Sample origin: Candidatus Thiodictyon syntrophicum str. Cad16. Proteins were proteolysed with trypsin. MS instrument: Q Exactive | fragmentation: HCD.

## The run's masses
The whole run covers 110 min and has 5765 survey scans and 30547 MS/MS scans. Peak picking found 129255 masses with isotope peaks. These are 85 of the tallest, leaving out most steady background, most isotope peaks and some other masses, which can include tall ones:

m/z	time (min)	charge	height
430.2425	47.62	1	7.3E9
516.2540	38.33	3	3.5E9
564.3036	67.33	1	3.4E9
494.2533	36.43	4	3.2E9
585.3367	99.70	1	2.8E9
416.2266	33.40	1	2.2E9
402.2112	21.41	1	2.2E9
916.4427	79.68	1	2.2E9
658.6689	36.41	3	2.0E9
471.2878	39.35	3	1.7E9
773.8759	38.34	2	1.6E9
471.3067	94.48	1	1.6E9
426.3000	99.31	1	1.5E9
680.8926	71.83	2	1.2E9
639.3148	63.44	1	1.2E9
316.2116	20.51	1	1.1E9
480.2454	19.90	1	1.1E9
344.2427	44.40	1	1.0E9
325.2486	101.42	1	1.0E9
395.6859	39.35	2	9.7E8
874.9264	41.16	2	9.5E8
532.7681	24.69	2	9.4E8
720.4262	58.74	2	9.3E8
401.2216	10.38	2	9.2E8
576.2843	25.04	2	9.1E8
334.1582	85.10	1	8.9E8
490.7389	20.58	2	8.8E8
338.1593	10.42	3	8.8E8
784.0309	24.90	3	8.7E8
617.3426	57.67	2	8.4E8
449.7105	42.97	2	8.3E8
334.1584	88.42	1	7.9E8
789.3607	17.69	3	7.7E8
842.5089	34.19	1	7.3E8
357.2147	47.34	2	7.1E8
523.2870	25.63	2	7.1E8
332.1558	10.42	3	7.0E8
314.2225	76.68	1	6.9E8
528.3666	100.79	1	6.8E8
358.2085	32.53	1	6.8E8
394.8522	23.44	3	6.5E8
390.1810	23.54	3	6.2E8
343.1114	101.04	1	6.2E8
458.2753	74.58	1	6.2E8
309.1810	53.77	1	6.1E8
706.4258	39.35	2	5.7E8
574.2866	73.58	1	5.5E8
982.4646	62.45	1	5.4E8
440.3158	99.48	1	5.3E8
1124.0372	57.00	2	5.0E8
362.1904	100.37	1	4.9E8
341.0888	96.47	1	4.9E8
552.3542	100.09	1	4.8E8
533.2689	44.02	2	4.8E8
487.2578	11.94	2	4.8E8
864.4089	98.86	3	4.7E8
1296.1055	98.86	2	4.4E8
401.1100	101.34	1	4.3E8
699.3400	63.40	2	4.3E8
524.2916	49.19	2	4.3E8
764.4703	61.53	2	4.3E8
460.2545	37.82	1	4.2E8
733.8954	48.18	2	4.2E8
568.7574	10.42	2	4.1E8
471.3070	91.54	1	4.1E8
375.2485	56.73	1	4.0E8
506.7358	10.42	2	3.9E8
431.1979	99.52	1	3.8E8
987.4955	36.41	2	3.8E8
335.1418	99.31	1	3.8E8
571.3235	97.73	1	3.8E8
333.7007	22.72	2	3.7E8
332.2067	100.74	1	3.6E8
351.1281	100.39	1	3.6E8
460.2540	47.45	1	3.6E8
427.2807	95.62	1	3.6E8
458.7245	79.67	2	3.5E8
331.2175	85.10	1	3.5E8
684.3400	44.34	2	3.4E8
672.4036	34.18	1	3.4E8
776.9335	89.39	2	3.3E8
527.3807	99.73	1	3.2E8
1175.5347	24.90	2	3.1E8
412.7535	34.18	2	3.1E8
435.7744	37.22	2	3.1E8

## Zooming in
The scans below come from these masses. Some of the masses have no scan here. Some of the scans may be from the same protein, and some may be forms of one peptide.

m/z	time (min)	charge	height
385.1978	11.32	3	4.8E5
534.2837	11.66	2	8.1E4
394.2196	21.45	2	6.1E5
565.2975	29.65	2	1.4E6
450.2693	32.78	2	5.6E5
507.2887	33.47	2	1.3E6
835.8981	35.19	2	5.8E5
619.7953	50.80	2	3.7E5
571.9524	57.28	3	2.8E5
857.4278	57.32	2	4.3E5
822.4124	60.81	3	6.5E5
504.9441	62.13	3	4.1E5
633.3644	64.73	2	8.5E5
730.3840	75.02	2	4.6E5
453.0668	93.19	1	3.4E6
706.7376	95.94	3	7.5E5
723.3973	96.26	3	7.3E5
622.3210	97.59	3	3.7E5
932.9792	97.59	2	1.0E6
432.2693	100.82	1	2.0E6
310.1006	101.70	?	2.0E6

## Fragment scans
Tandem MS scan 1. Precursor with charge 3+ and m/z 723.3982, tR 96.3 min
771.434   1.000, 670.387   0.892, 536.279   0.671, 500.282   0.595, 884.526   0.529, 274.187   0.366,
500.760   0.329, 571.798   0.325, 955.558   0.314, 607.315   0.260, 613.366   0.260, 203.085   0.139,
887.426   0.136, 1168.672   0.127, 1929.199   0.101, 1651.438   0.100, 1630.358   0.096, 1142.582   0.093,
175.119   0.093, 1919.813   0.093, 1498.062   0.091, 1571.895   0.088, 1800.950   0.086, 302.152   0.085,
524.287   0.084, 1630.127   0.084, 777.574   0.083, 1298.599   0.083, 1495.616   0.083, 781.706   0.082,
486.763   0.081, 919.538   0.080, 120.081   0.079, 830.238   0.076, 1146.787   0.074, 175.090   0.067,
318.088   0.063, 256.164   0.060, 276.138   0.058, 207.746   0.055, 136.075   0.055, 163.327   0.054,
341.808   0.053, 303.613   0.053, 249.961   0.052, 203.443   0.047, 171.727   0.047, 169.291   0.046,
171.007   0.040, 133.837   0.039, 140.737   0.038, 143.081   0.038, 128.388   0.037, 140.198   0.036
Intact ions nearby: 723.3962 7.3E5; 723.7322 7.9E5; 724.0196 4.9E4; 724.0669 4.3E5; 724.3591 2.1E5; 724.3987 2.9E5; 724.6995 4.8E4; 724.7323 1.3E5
Proposed peptides:
- MAVGEALTNIAAAAITGLPEVR, 0.99
Explained peaks: int AA (143.08) | a_2 (175.09) | y_1 (175.12) | b_2 (203.09) | int IAA (256.16) | y_2 (274.19) | b_3 (302.15) | y_4 (500.28) | y_5 (613.37) | y_6 (670.39) | y_7 (771.43) | y_8 (884.53) | b_9 (887.43) | y_9 (955.56) | b_12 (1142.58) | y_12 (1168.67)

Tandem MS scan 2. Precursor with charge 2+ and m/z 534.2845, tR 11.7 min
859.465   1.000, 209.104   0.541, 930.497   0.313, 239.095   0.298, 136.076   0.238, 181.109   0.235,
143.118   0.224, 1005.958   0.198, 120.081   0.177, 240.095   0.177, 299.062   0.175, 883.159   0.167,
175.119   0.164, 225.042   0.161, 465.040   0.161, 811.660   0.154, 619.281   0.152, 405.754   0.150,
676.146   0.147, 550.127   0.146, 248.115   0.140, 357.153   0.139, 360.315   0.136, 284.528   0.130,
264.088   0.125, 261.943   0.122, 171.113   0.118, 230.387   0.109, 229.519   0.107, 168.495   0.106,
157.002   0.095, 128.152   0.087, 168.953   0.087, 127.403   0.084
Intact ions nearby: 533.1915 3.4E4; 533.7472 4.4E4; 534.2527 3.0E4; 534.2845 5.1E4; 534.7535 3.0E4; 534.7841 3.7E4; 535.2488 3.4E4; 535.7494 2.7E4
Proposed peptides:
- HAGASVELQR, 0.65
Explained peaks: y_1 (175.12) | a_2 (181.11) | b_2 (209.10) | b_3-H2O (248.12) | y_8 (859.47) | y_9 (930.50)

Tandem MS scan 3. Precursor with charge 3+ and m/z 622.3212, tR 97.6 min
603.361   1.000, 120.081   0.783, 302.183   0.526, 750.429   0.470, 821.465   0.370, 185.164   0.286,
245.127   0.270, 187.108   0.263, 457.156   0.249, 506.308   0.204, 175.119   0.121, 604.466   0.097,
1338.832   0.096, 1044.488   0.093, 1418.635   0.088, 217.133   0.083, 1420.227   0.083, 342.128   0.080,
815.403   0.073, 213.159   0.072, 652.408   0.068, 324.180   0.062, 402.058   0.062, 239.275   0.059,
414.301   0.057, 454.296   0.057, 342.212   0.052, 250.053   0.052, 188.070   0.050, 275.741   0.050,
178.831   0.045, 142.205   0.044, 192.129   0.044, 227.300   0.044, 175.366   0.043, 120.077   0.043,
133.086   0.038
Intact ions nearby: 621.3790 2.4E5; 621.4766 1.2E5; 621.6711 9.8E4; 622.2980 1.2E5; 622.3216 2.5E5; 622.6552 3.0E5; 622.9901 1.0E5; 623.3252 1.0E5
Proposed peptides:
- LVFDPEDDLAFPFLAR, 0.90
Explained peaks: F immonium (120.08) | y_1 (175.12) | a_2 (185.16) | b_2 (213.16) | int FP-CO (217.13) | int FP (245.13) | y_5^2+ (302.18) | int DPE (342.13) | int DPED (457.16) | y_4 (506.31) | y_5 (603.36) | y_6 (750.43) | y_7 (821.47) | b_9 (1044.49)

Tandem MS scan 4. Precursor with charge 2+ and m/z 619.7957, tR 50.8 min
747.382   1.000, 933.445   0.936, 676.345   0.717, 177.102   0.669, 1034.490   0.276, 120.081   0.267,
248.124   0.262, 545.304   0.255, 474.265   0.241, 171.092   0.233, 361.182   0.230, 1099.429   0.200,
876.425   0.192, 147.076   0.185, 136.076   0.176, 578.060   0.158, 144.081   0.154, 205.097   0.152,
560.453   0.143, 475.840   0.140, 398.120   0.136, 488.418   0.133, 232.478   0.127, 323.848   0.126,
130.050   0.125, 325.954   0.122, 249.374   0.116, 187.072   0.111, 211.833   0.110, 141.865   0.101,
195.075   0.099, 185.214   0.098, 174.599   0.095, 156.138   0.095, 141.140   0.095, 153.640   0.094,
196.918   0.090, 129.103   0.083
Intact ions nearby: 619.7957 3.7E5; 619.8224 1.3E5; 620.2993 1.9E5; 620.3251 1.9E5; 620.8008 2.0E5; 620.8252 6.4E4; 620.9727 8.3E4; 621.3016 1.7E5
Proposed peptides:
- GFTGEAMALGER, 0.99
Explained peaks: F immonium (120.08) | a_2 (177.10) | int GE (187.07) | b_2 (205.10) | y_3 (361.18) | y_4 (474.27) | y_5 (545.30) | y_6 (676.35) | y_7 (747.38) | y_8 (876.43) | y_9 (933.45) | y_10 (1034.49)

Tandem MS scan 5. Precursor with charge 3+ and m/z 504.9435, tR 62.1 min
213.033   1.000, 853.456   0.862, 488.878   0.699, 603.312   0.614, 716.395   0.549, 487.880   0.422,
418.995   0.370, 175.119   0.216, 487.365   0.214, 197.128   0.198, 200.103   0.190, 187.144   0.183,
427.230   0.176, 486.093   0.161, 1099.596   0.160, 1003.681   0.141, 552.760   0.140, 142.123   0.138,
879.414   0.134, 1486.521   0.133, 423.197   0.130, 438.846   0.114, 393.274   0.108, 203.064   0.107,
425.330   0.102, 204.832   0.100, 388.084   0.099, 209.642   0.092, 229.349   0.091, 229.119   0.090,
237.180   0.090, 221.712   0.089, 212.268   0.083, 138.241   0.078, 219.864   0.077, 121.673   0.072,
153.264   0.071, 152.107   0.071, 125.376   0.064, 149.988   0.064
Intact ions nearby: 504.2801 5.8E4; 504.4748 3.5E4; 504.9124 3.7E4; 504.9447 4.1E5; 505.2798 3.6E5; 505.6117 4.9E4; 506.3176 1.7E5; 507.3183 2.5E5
Proposed peptides:
- LTAQFVHLADLER, 0.90
Explained peaks: y_1 (175.12) | a_2 (187.14) | b_2-H2O (197.13) | y_7^2+ (427.23) | y_5 (603.31) | y_6 (716.40) | y_7 (853.46) | y_9 (1099.60)

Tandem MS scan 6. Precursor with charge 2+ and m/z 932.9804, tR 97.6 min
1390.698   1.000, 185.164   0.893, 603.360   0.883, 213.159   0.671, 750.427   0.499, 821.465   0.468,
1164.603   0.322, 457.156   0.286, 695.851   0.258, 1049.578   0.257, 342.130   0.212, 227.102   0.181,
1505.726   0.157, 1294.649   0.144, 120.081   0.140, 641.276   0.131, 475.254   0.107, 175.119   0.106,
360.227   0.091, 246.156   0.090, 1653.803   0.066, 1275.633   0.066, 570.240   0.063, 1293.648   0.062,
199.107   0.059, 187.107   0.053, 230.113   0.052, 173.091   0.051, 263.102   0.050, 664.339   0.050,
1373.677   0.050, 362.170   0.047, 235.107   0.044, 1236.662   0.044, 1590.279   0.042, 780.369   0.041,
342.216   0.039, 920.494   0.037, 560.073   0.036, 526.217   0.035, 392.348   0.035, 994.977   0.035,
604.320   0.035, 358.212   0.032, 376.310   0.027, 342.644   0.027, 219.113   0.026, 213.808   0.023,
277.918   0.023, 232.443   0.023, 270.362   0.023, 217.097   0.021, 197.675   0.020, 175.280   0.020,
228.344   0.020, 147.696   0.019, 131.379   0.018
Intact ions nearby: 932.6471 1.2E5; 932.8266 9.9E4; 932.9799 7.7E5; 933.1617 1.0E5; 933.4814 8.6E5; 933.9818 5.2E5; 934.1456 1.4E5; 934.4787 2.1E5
The same neutral mass as scan 3, at another charge and at about the same time. The peaks in common include that scan's b_2, y_1, y_5, y_6 and y_7.
Proposed peptides:
- LVFDPEDDLAFPFLAR, 0.99
Explained peaks: F immonium (120.08) | y_1 (175.12) | a_2 (185.16) | int PE-CO (199.11) | b_2 (213.16) | int AF (219.11) | int PE (227.10) | int FD-CO (235.11) | y_2 (246.16) | int FD (263.10) | int DPE (342.13) | b_3-H2O (342.22) | int PFL (358.21) | b_3 (360.23) | int VFD (362.17) | int DPED (457.16) | b_4 (475.25) | int PEDDL (570.24) | y_5 (603.36) | int PEDDLA (641.28) | y_12^2+ (695.85) | y_6 (750.43) | y_7 (821.47) | y_9 (1049.58) | y_10 (1164.60) | y_11-H2O (1275.63) | y_11 (1293.65) | y_12-NH3 (1373.68) | y_12 (1390.70) | y_13 (1505.73)

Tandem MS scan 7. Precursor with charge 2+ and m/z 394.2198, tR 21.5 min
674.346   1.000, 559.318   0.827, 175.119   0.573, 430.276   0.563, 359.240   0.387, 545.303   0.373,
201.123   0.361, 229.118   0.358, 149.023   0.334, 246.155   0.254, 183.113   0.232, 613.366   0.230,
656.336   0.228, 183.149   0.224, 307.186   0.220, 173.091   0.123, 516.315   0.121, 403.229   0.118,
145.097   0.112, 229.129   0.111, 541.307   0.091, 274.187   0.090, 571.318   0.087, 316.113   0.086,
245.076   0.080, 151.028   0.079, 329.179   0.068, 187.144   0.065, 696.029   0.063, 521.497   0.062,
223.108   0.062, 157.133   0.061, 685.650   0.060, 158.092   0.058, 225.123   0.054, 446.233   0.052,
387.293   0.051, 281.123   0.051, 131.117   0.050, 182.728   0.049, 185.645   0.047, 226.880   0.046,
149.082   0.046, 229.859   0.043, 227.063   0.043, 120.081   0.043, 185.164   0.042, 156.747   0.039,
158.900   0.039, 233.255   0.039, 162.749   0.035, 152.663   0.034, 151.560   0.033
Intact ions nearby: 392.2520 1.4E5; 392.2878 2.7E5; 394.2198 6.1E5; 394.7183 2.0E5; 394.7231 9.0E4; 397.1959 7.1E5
Proposed peptides:
- LDEAIAR, 0.99
Explained peaks: y_1-NH3 (158.09) | y_1 (175.12) | a_2 (201.12) | b_2 (229.12) | y_2-NH3 (229.13) | int DE (245.08) | y_2 (246.16) | int DEA (316.11) | y_3 (359.24) | y_4 (430.28) | y_5-H2O (541.31) | y_5 (559.32) | y_6-H2O (656.34) | y_6 (674.35)

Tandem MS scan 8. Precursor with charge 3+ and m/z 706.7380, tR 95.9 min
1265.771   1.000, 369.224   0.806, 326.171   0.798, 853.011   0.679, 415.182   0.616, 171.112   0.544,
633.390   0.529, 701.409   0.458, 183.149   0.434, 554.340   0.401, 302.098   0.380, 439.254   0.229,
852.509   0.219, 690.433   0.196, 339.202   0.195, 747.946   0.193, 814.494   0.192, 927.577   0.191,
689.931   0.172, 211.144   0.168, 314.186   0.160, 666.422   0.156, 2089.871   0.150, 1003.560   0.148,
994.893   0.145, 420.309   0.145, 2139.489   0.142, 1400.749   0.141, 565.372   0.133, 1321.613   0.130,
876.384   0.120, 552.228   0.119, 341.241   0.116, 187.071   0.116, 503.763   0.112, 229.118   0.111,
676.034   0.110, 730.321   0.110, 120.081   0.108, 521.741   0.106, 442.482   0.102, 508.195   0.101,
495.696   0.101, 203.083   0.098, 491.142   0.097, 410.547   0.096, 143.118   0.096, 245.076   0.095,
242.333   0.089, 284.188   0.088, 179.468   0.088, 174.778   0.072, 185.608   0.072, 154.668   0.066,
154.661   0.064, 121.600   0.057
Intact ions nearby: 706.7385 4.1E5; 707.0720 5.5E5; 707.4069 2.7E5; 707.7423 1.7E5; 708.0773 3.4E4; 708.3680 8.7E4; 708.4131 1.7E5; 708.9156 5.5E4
Proposed peptides:
- LGEDPIDLPLQLLFGKPPR, 0.99
Explained peaks: F immonium (120.08) | a_2 (143.12) | b_2 (171.11) | int PI-CO (183.15) | int GE (187.07) | int PI (211.14) | int ID (229.12) | int ED (245.08) | int GED (302.10) | int DPI (326.17) | int PLQ (339.20) | y_3 (369.22) | b_4 (415.18) | int PIDL (439.25) | y_5 (554.34) | int PLQLL (565.37) | y_11^2+ (633.39) | y_12^2+ (689.93) | y_12^2+ iso1 (690.43) | y_6 (701.41) | y_7 (814.49) | y_15^2+ (852.51) | y_8 (927.58) | y_11 (1265.77)

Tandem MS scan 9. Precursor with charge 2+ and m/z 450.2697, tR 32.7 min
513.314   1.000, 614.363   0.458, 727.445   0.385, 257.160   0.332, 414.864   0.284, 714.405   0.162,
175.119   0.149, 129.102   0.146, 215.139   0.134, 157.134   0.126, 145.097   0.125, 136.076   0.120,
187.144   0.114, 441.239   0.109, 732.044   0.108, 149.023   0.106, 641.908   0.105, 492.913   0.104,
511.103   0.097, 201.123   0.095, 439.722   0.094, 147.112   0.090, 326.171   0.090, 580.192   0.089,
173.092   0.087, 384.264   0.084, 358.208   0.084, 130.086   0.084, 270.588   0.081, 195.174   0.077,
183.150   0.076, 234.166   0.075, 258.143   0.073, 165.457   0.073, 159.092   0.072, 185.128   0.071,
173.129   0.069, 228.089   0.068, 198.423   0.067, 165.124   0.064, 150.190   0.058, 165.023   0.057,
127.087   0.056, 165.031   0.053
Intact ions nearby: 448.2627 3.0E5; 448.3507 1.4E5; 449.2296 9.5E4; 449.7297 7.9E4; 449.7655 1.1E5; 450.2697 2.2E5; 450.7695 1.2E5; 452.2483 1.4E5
Proposed peptides:
- ATLTPQLR, 0.98
Explained peaks: a_2 (145.10) | b_2 (173.09) | y_1 (175.12) | int TL-CO (187.14) | int TL (215.14) | y_4^2+ (257.16) | y_4 (513.31) | y_5 (614.36) | y_6 (727.45)

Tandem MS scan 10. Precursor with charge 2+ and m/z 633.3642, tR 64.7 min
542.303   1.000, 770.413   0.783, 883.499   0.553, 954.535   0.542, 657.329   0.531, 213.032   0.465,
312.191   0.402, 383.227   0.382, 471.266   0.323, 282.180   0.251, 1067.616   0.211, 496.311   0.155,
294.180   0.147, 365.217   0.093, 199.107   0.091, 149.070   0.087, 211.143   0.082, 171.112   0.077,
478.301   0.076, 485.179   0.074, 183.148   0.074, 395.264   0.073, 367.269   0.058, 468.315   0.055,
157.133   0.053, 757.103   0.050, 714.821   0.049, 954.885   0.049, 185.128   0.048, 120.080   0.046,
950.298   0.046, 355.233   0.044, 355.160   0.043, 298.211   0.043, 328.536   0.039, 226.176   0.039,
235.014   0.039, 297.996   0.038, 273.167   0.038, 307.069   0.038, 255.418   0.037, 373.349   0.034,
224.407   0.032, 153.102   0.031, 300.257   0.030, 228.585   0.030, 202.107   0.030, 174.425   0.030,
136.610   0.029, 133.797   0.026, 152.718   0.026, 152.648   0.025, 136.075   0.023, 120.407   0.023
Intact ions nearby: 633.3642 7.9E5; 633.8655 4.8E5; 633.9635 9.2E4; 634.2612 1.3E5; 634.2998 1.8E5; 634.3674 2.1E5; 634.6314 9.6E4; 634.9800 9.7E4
Proposed peptides:
- TPLALLDAPAAGR, 0.99
Explained peaks: int LA-CO (157.13) | a_2 (171.11) | int PL-CO (183.15) | int LA (185.13) | b_2 (199.11) | int PL (211.14) | int PLA (282.18) | b_3-H2O (294.18) | int LAL (298.21) | b_3 (312.19) | int DAPA (355.16) | a_4 (355.23) | b_4-H2O (365.22) | b_4 (383.23) | int PLAL (395.26) | a_5 (468.32) | y_5 (471.27) | b_5-H2O (478.30) | b_5 (496.31) | y_6 (542.30) | y_7 (657.33) | y_8 (770.41) | y_9 (883.50) | y_10 (954.54) | y_11 (1067.62)

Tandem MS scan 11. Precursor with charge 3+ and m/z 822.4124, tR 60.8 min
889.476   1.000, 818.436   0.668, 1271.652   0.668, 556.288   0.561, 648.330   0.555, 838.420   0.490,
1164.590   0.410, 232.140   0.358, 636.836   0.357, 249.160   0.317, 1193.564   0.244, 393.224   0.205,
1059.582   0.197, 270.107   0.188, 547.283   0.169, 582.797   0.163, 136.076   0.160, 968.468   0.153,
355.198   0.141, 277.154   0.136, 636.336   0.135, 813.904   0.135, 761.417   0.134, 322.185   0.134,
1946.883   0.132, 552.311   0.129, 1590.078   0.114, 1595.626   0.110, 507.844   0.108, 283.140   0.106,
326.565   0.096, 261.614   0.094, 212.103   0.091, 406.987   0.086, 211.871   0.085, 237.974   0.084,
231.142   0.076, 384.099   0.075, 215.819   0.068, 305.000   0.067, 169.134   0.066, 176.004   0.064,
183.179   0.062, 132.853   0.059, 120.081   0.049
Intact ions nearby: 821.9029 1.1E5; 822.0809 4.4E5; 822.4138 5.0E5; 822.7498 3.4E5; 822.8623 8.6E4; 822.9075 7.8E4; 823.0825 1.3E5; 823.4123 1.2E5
Proposed peptides:
- IAHAYPANPNGSPDGIAGLTSLDGR via the M+1 peak, 0.99
Explained peaks: Y immonium (136.08) | int NP (212.10) | y_2 (232.14) | int PDG (270.11) | int PAN (283.14) | b_3 (322.19) | b_4 (393.22) | y_5 (547.28) | b_5 (556.29) | y_13^2+ (636.34) | y_13^2+ iso1 (636.84) | y_6 (648.33) | y_7 (761.42) | y_17^2+ (813.90) | y_8 (818.44) | b_8 (838.42) | y_9 (889.48) | y_11 (1059.58) | b_12 (1193.56) | y_13 (1271.65)

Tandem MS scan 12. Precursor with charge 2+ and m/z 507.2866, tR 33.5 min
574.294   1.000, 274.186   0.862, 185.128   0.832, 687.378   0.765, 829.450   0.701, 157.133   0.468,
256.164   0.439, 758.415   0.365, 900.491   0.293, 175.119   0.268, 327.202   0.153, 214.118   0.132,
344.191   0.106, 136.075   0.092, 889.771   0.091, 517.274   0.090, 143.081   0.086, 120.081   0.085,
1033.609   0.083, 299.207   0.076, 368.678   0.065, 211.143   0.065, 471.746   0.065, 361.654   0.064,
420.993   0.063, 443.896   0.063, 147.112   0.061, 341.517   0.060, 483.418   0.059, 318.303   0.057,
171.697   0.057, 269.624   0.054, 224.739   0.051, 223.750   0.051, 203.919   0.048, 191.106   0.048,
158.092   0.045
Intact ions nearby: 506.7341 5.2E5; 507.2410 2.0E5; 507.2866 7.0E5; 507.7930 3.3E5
Proposed peptides:
- LAAALGQDVR, 0.90
Explained peaks: int AA (143.08) | a_2 (157.13) | y_1-NH3 (158.09) | y_1 (175.12) | b_2 (185.13) | int AAA (214.12) | b_3 (256.16) | y_2 (274.19) | a_4 (299.21) | b_4 (327.20) | y_6^2+ (344.19) | y_4 (517.27) | y_5 (574.29) | y_6 (687.38) | y_7 (758.42) | y_8 (829.45) | y_9 (900.49)

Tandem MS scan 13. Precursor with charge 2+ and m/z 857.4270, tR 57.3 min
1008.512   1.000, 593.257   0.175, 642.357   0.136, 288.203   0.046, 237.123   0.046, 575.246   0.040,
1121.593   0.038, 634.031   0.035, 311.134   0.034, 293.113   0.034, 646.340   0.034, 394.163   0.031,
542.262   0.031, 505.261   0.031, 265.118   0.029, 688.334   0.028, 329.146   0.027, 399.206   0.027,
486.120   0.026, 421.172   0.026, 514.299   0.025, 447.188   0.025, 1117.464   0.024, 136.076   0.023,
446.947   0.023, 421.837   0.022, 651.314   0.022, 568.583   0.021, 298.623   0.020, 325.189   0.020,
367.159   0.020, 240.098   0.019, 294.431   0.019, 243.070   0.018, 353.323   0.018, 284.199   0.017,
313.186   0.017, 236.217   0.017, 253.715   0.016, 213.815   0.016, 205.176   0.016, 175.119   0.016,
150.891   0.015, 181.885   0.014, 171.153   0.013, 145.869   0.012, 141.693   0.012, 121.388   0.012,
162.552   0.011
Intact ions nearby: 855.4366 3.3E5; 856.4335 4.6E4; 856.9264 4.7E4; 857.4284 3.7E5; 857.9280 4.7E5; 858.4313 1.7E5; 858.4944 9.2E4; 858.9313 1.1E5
Proposed peptides:
- TYEQAIPGPDGAPELR, 0.99
Explained peaks: Y immonium (136.08) | y_1 (175.12) | a_2 (237.12) | b_2 (265.12) | y_2 (288.20) | int YE (293.11) | int EQA-H2O (311.13) | int QAI (313.19) | int EQA (329.15) | int PGPD (367.16) | b_3 (394.16) | int YEQ (421.17) | y_4 (514.30) | b_5-H2O (575.25) | b_5 (593.26) | y_6 (642.36) | b_6-H2O (688.33) | y_10 (1008.51) | y_11 (1121.59)

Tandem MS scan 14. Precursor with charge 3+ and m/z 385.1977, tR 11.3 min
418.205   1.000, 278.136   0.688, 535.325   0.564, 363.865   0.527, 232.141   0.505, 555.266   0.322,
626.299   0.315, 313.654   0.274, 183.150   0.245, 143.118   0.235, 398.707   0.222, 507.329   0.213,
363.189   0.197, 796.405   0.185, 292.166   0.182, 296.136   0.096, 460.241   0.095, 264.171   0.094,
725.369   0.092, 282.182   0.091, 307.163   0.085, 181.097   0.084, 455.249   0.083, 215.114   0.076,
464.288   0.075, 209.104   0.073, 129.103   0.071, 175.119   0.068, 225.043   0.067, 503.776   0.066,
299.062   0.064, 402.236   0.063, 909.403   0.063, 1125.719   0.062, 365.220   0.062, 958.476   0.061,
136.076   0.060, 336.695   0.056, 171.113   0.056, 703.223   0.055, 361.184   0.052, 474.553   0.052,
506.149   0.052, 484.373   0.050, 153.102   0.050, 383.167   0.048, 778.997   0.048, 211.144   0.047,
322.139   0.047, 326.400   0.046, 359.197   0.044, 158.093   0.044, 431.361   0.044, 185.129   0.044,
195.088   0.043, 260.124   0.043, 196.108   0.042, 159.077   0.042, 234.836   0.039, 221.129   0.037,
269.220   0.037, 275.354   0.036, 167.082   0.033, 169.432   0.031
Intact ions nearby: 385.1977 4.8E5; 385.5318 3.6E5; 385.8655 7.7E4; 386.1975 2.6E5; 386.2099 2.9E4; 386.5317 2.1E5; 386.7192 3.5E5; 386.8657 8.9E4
Proposed peptides:
- M[Oxidation]PIAVAHGEGR, 0.99
Explained peaks: int AV-CO (143.12) | y_1-NH3 (158.09) | int AV (171.11) | y_1 (175.12) | y_3^2+ (181.10) | int PI-CO (183.15) | int IA (185.13) | int HG (195.09) | int AH (209.10) | int PI (211.14) | y_2-NH3 (215.11) | y_2 (232.14) | y_5^2+ (278.14) | int PIA (282.18) | y_6^2+ (313.65) | y_3 (361.18) | y_7^2+ (363.19) | precursor-CH4SO^3+ (363.87) | b_4-CH4SO (365.22) | y_8^2+ (398.71) | y_4 (418.21) | y_9^2+ (455.25) | b_5-CH4SO (464.29) | y_10^2+ (503.78) | b_6-CH4SO (535.33) | y_5 (555.27) | y_6 (626.30) | y_7 (725.37) | y_8 (796.41)

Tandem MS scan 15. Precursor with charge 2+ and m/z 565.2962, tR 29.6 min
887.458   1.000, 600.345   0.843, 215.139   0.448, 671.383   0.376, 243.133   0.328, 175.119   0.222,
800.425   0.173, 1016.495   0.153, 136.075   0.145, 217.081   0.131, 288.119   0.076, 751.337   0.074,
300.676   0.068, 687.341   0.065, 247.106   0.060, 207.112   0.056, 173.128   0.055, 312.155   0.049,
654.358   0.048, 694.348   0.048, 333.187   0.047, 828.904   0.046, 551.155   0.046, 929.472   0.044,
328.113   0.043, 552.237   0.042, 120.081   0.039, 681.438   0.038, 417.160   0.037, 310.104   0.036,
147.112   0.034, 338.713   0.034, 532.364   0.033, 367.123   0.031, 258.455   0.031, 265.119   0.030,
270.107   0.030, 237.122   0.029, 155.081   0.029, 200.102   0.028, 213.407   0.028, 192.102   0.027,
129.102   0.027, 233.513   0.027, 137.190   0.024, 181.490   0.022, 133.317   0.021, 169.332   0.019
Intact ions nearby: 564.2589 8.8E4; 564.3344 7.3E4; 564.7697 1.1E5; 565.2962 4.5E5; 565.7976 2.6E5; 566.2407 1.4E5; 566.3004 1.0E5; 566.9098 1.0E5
Proposed peptides:
- IESEAPGLSAR, 0.99
Explained peaks: int PG (155.08) | y_1 (175.12) | a_2 (215.14) | int ES (217.08) | b_2 (243.13) | int SEA-H2O (270.11) | int SEA (288.12) | y_6^2+ (300.68) | b_3-H2O (312.16) | y_3 (333.19) | int ESEA (417.16) | y_6 (600.35) | y_7-NH3 (654.36) | y_7 (671.38) | y_8 (800.43) | y_9 (887.46) | y_10 (1016.50)

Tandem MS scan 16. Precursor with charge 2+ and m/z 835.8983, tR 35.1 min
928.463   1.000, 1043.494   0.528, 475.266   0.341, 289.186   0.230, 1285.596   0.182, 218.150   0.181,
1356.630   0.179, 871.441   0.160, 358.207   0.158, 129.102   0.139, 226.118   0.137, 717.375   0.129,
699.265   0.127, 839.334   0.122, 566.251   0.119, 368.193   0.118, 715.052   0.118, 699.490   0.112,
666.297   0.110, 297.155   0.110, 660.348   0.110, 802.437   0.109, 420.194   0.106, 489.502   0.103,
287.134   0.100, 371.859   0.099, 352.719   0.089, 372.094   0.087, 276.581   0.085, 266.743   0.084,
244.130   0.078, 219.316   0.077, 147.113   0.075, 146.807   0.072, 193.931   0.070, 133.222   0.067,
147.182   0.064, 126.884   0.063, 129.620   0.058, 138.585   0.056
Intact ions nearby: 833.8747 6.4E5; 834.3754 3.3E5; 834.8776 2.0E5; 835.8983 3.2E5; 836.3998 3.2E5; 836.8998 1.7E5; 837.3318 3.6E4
Proposed peptides:
- GVSAAGNADGPGGNAWAAK, 0.99
Explained peaks: a_2 (129.10) | y_1 (147.11) | y_2 (218.15) | b_3-H2O (226.12) | b_3 (244.13) | int SAAG (287.13) | y_3 (289.19) | b_4-H2O (297.16) | b_5-H2O (368.19) | y_4 (475.27) | y_6 (660.35) | y_7 (717.38) | y_9 (871.44) | y_10 (928.46) | y_11 (1043.49) | y_14 (1285.60) | y_15 (1356.63)

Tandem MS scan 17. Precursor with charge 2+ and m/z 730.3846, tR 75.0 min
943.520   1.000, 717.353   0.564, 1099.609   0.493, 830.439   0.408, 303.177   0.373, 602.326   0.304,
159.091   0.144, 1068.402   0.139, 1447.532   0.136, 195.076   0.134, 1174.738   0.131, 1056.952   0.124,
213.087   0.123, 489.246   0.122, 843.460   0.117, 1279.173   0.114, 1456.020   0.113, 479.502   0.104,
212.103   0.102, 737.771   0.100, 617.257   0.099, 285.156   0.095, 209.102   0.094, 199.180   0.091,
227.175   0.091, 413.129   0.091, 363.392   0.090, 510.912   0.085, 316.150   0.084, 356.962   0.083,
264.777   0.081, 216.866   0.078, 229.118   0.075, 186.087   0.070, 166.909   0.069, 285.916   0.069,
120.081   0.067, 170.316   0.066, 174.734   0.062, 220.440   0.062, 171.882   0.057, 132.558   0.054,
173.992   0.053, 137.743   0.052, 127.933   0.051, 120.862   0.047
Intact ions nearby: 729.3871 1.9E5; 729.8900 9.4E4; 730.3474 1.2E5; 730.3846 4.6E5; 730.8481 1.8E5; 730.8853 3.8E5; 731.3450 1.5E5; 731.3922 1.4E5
Proposed peptides:
- MTQGVLLDLADAGR, 0.99
Explained peaks: int QG (186.09) | int LL-CO (199.18) | int LL (227.18) | int LD (229.12) | int QGV (285.16) | y_3 (303.18) | y_5 (489.25) | y_6 (602.33) | y_7 (717.35) | y_8 (830.44) | y_9 (943.52) | y_11 (1099.61)

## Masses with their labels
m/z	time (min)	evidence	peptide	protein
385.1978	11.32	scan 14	M[Oxidation]PIAVAHGEGR	purL
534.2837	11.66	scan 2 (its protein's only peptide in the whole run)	HAGASVELQR (uncertain)	Damage-control phosphatase ARMT1-like metal-binding domain-containing protein (A0A2K8UB50), if the peptide is right (rests on one peptide)
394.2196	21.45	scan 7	LDEAIAR	purL
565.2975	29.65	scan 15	IESEAPGLSAR	purL
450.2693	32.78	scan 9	ATLTPQLR	purL
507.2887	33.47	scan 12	LAAALGQDVR	purL
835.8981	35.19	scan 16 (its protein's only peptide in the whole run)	GVSAAGNADGPGGNAWAAK	Phage tail collar domain-containing protein (A0A2K8U291) (rests on one peptide)
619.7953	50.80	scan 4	GFTGEAMALGER	purL
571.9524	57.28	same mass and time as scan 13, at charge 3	TYEQAIPGPDGAPELR	purL
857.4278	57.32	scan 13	TYEQAIPGPDGAPELR	purL
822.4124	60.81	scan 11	IAHAYPANPNGSPDGIAGLTSLDGR via the M+1 peak	purL
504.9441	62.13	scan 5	LTAQFVHLADLER	purL
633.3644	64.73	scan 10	TPLALLDAPAAGR	purL
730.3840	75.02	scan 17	MTQGVLLDLADAGR	purL
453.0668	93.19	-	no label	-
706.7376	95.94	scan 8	LGEDPIDLPLQLLFGKPPR	purL
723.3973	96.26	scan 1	MAVGEALTNIAAAAITGLPEVR	purL
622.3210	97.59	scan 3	LVFDPEDDLAFPFLAR	purL
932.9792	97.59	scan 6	LVFDPEDDLAFPFLAR	purL
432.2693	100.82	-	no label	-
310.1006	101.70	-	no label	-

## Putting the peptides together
- Scans 1, 3, 4, 5, 6, 7, 8, 9, 10, 11, 12, 13, 14, 15 and 17: 14 peptides of Phosphoribosylformylglycinamidine synthase (purL, A0A2K8UFS0, Candidatus Thiodictyon). These scans cover residues 22-44, 135-148, 391-406, 594-612, 634-640, 690-736, 815-822, 1017-1043, 1197-1207 and 1234-1258 of its 1300 residues.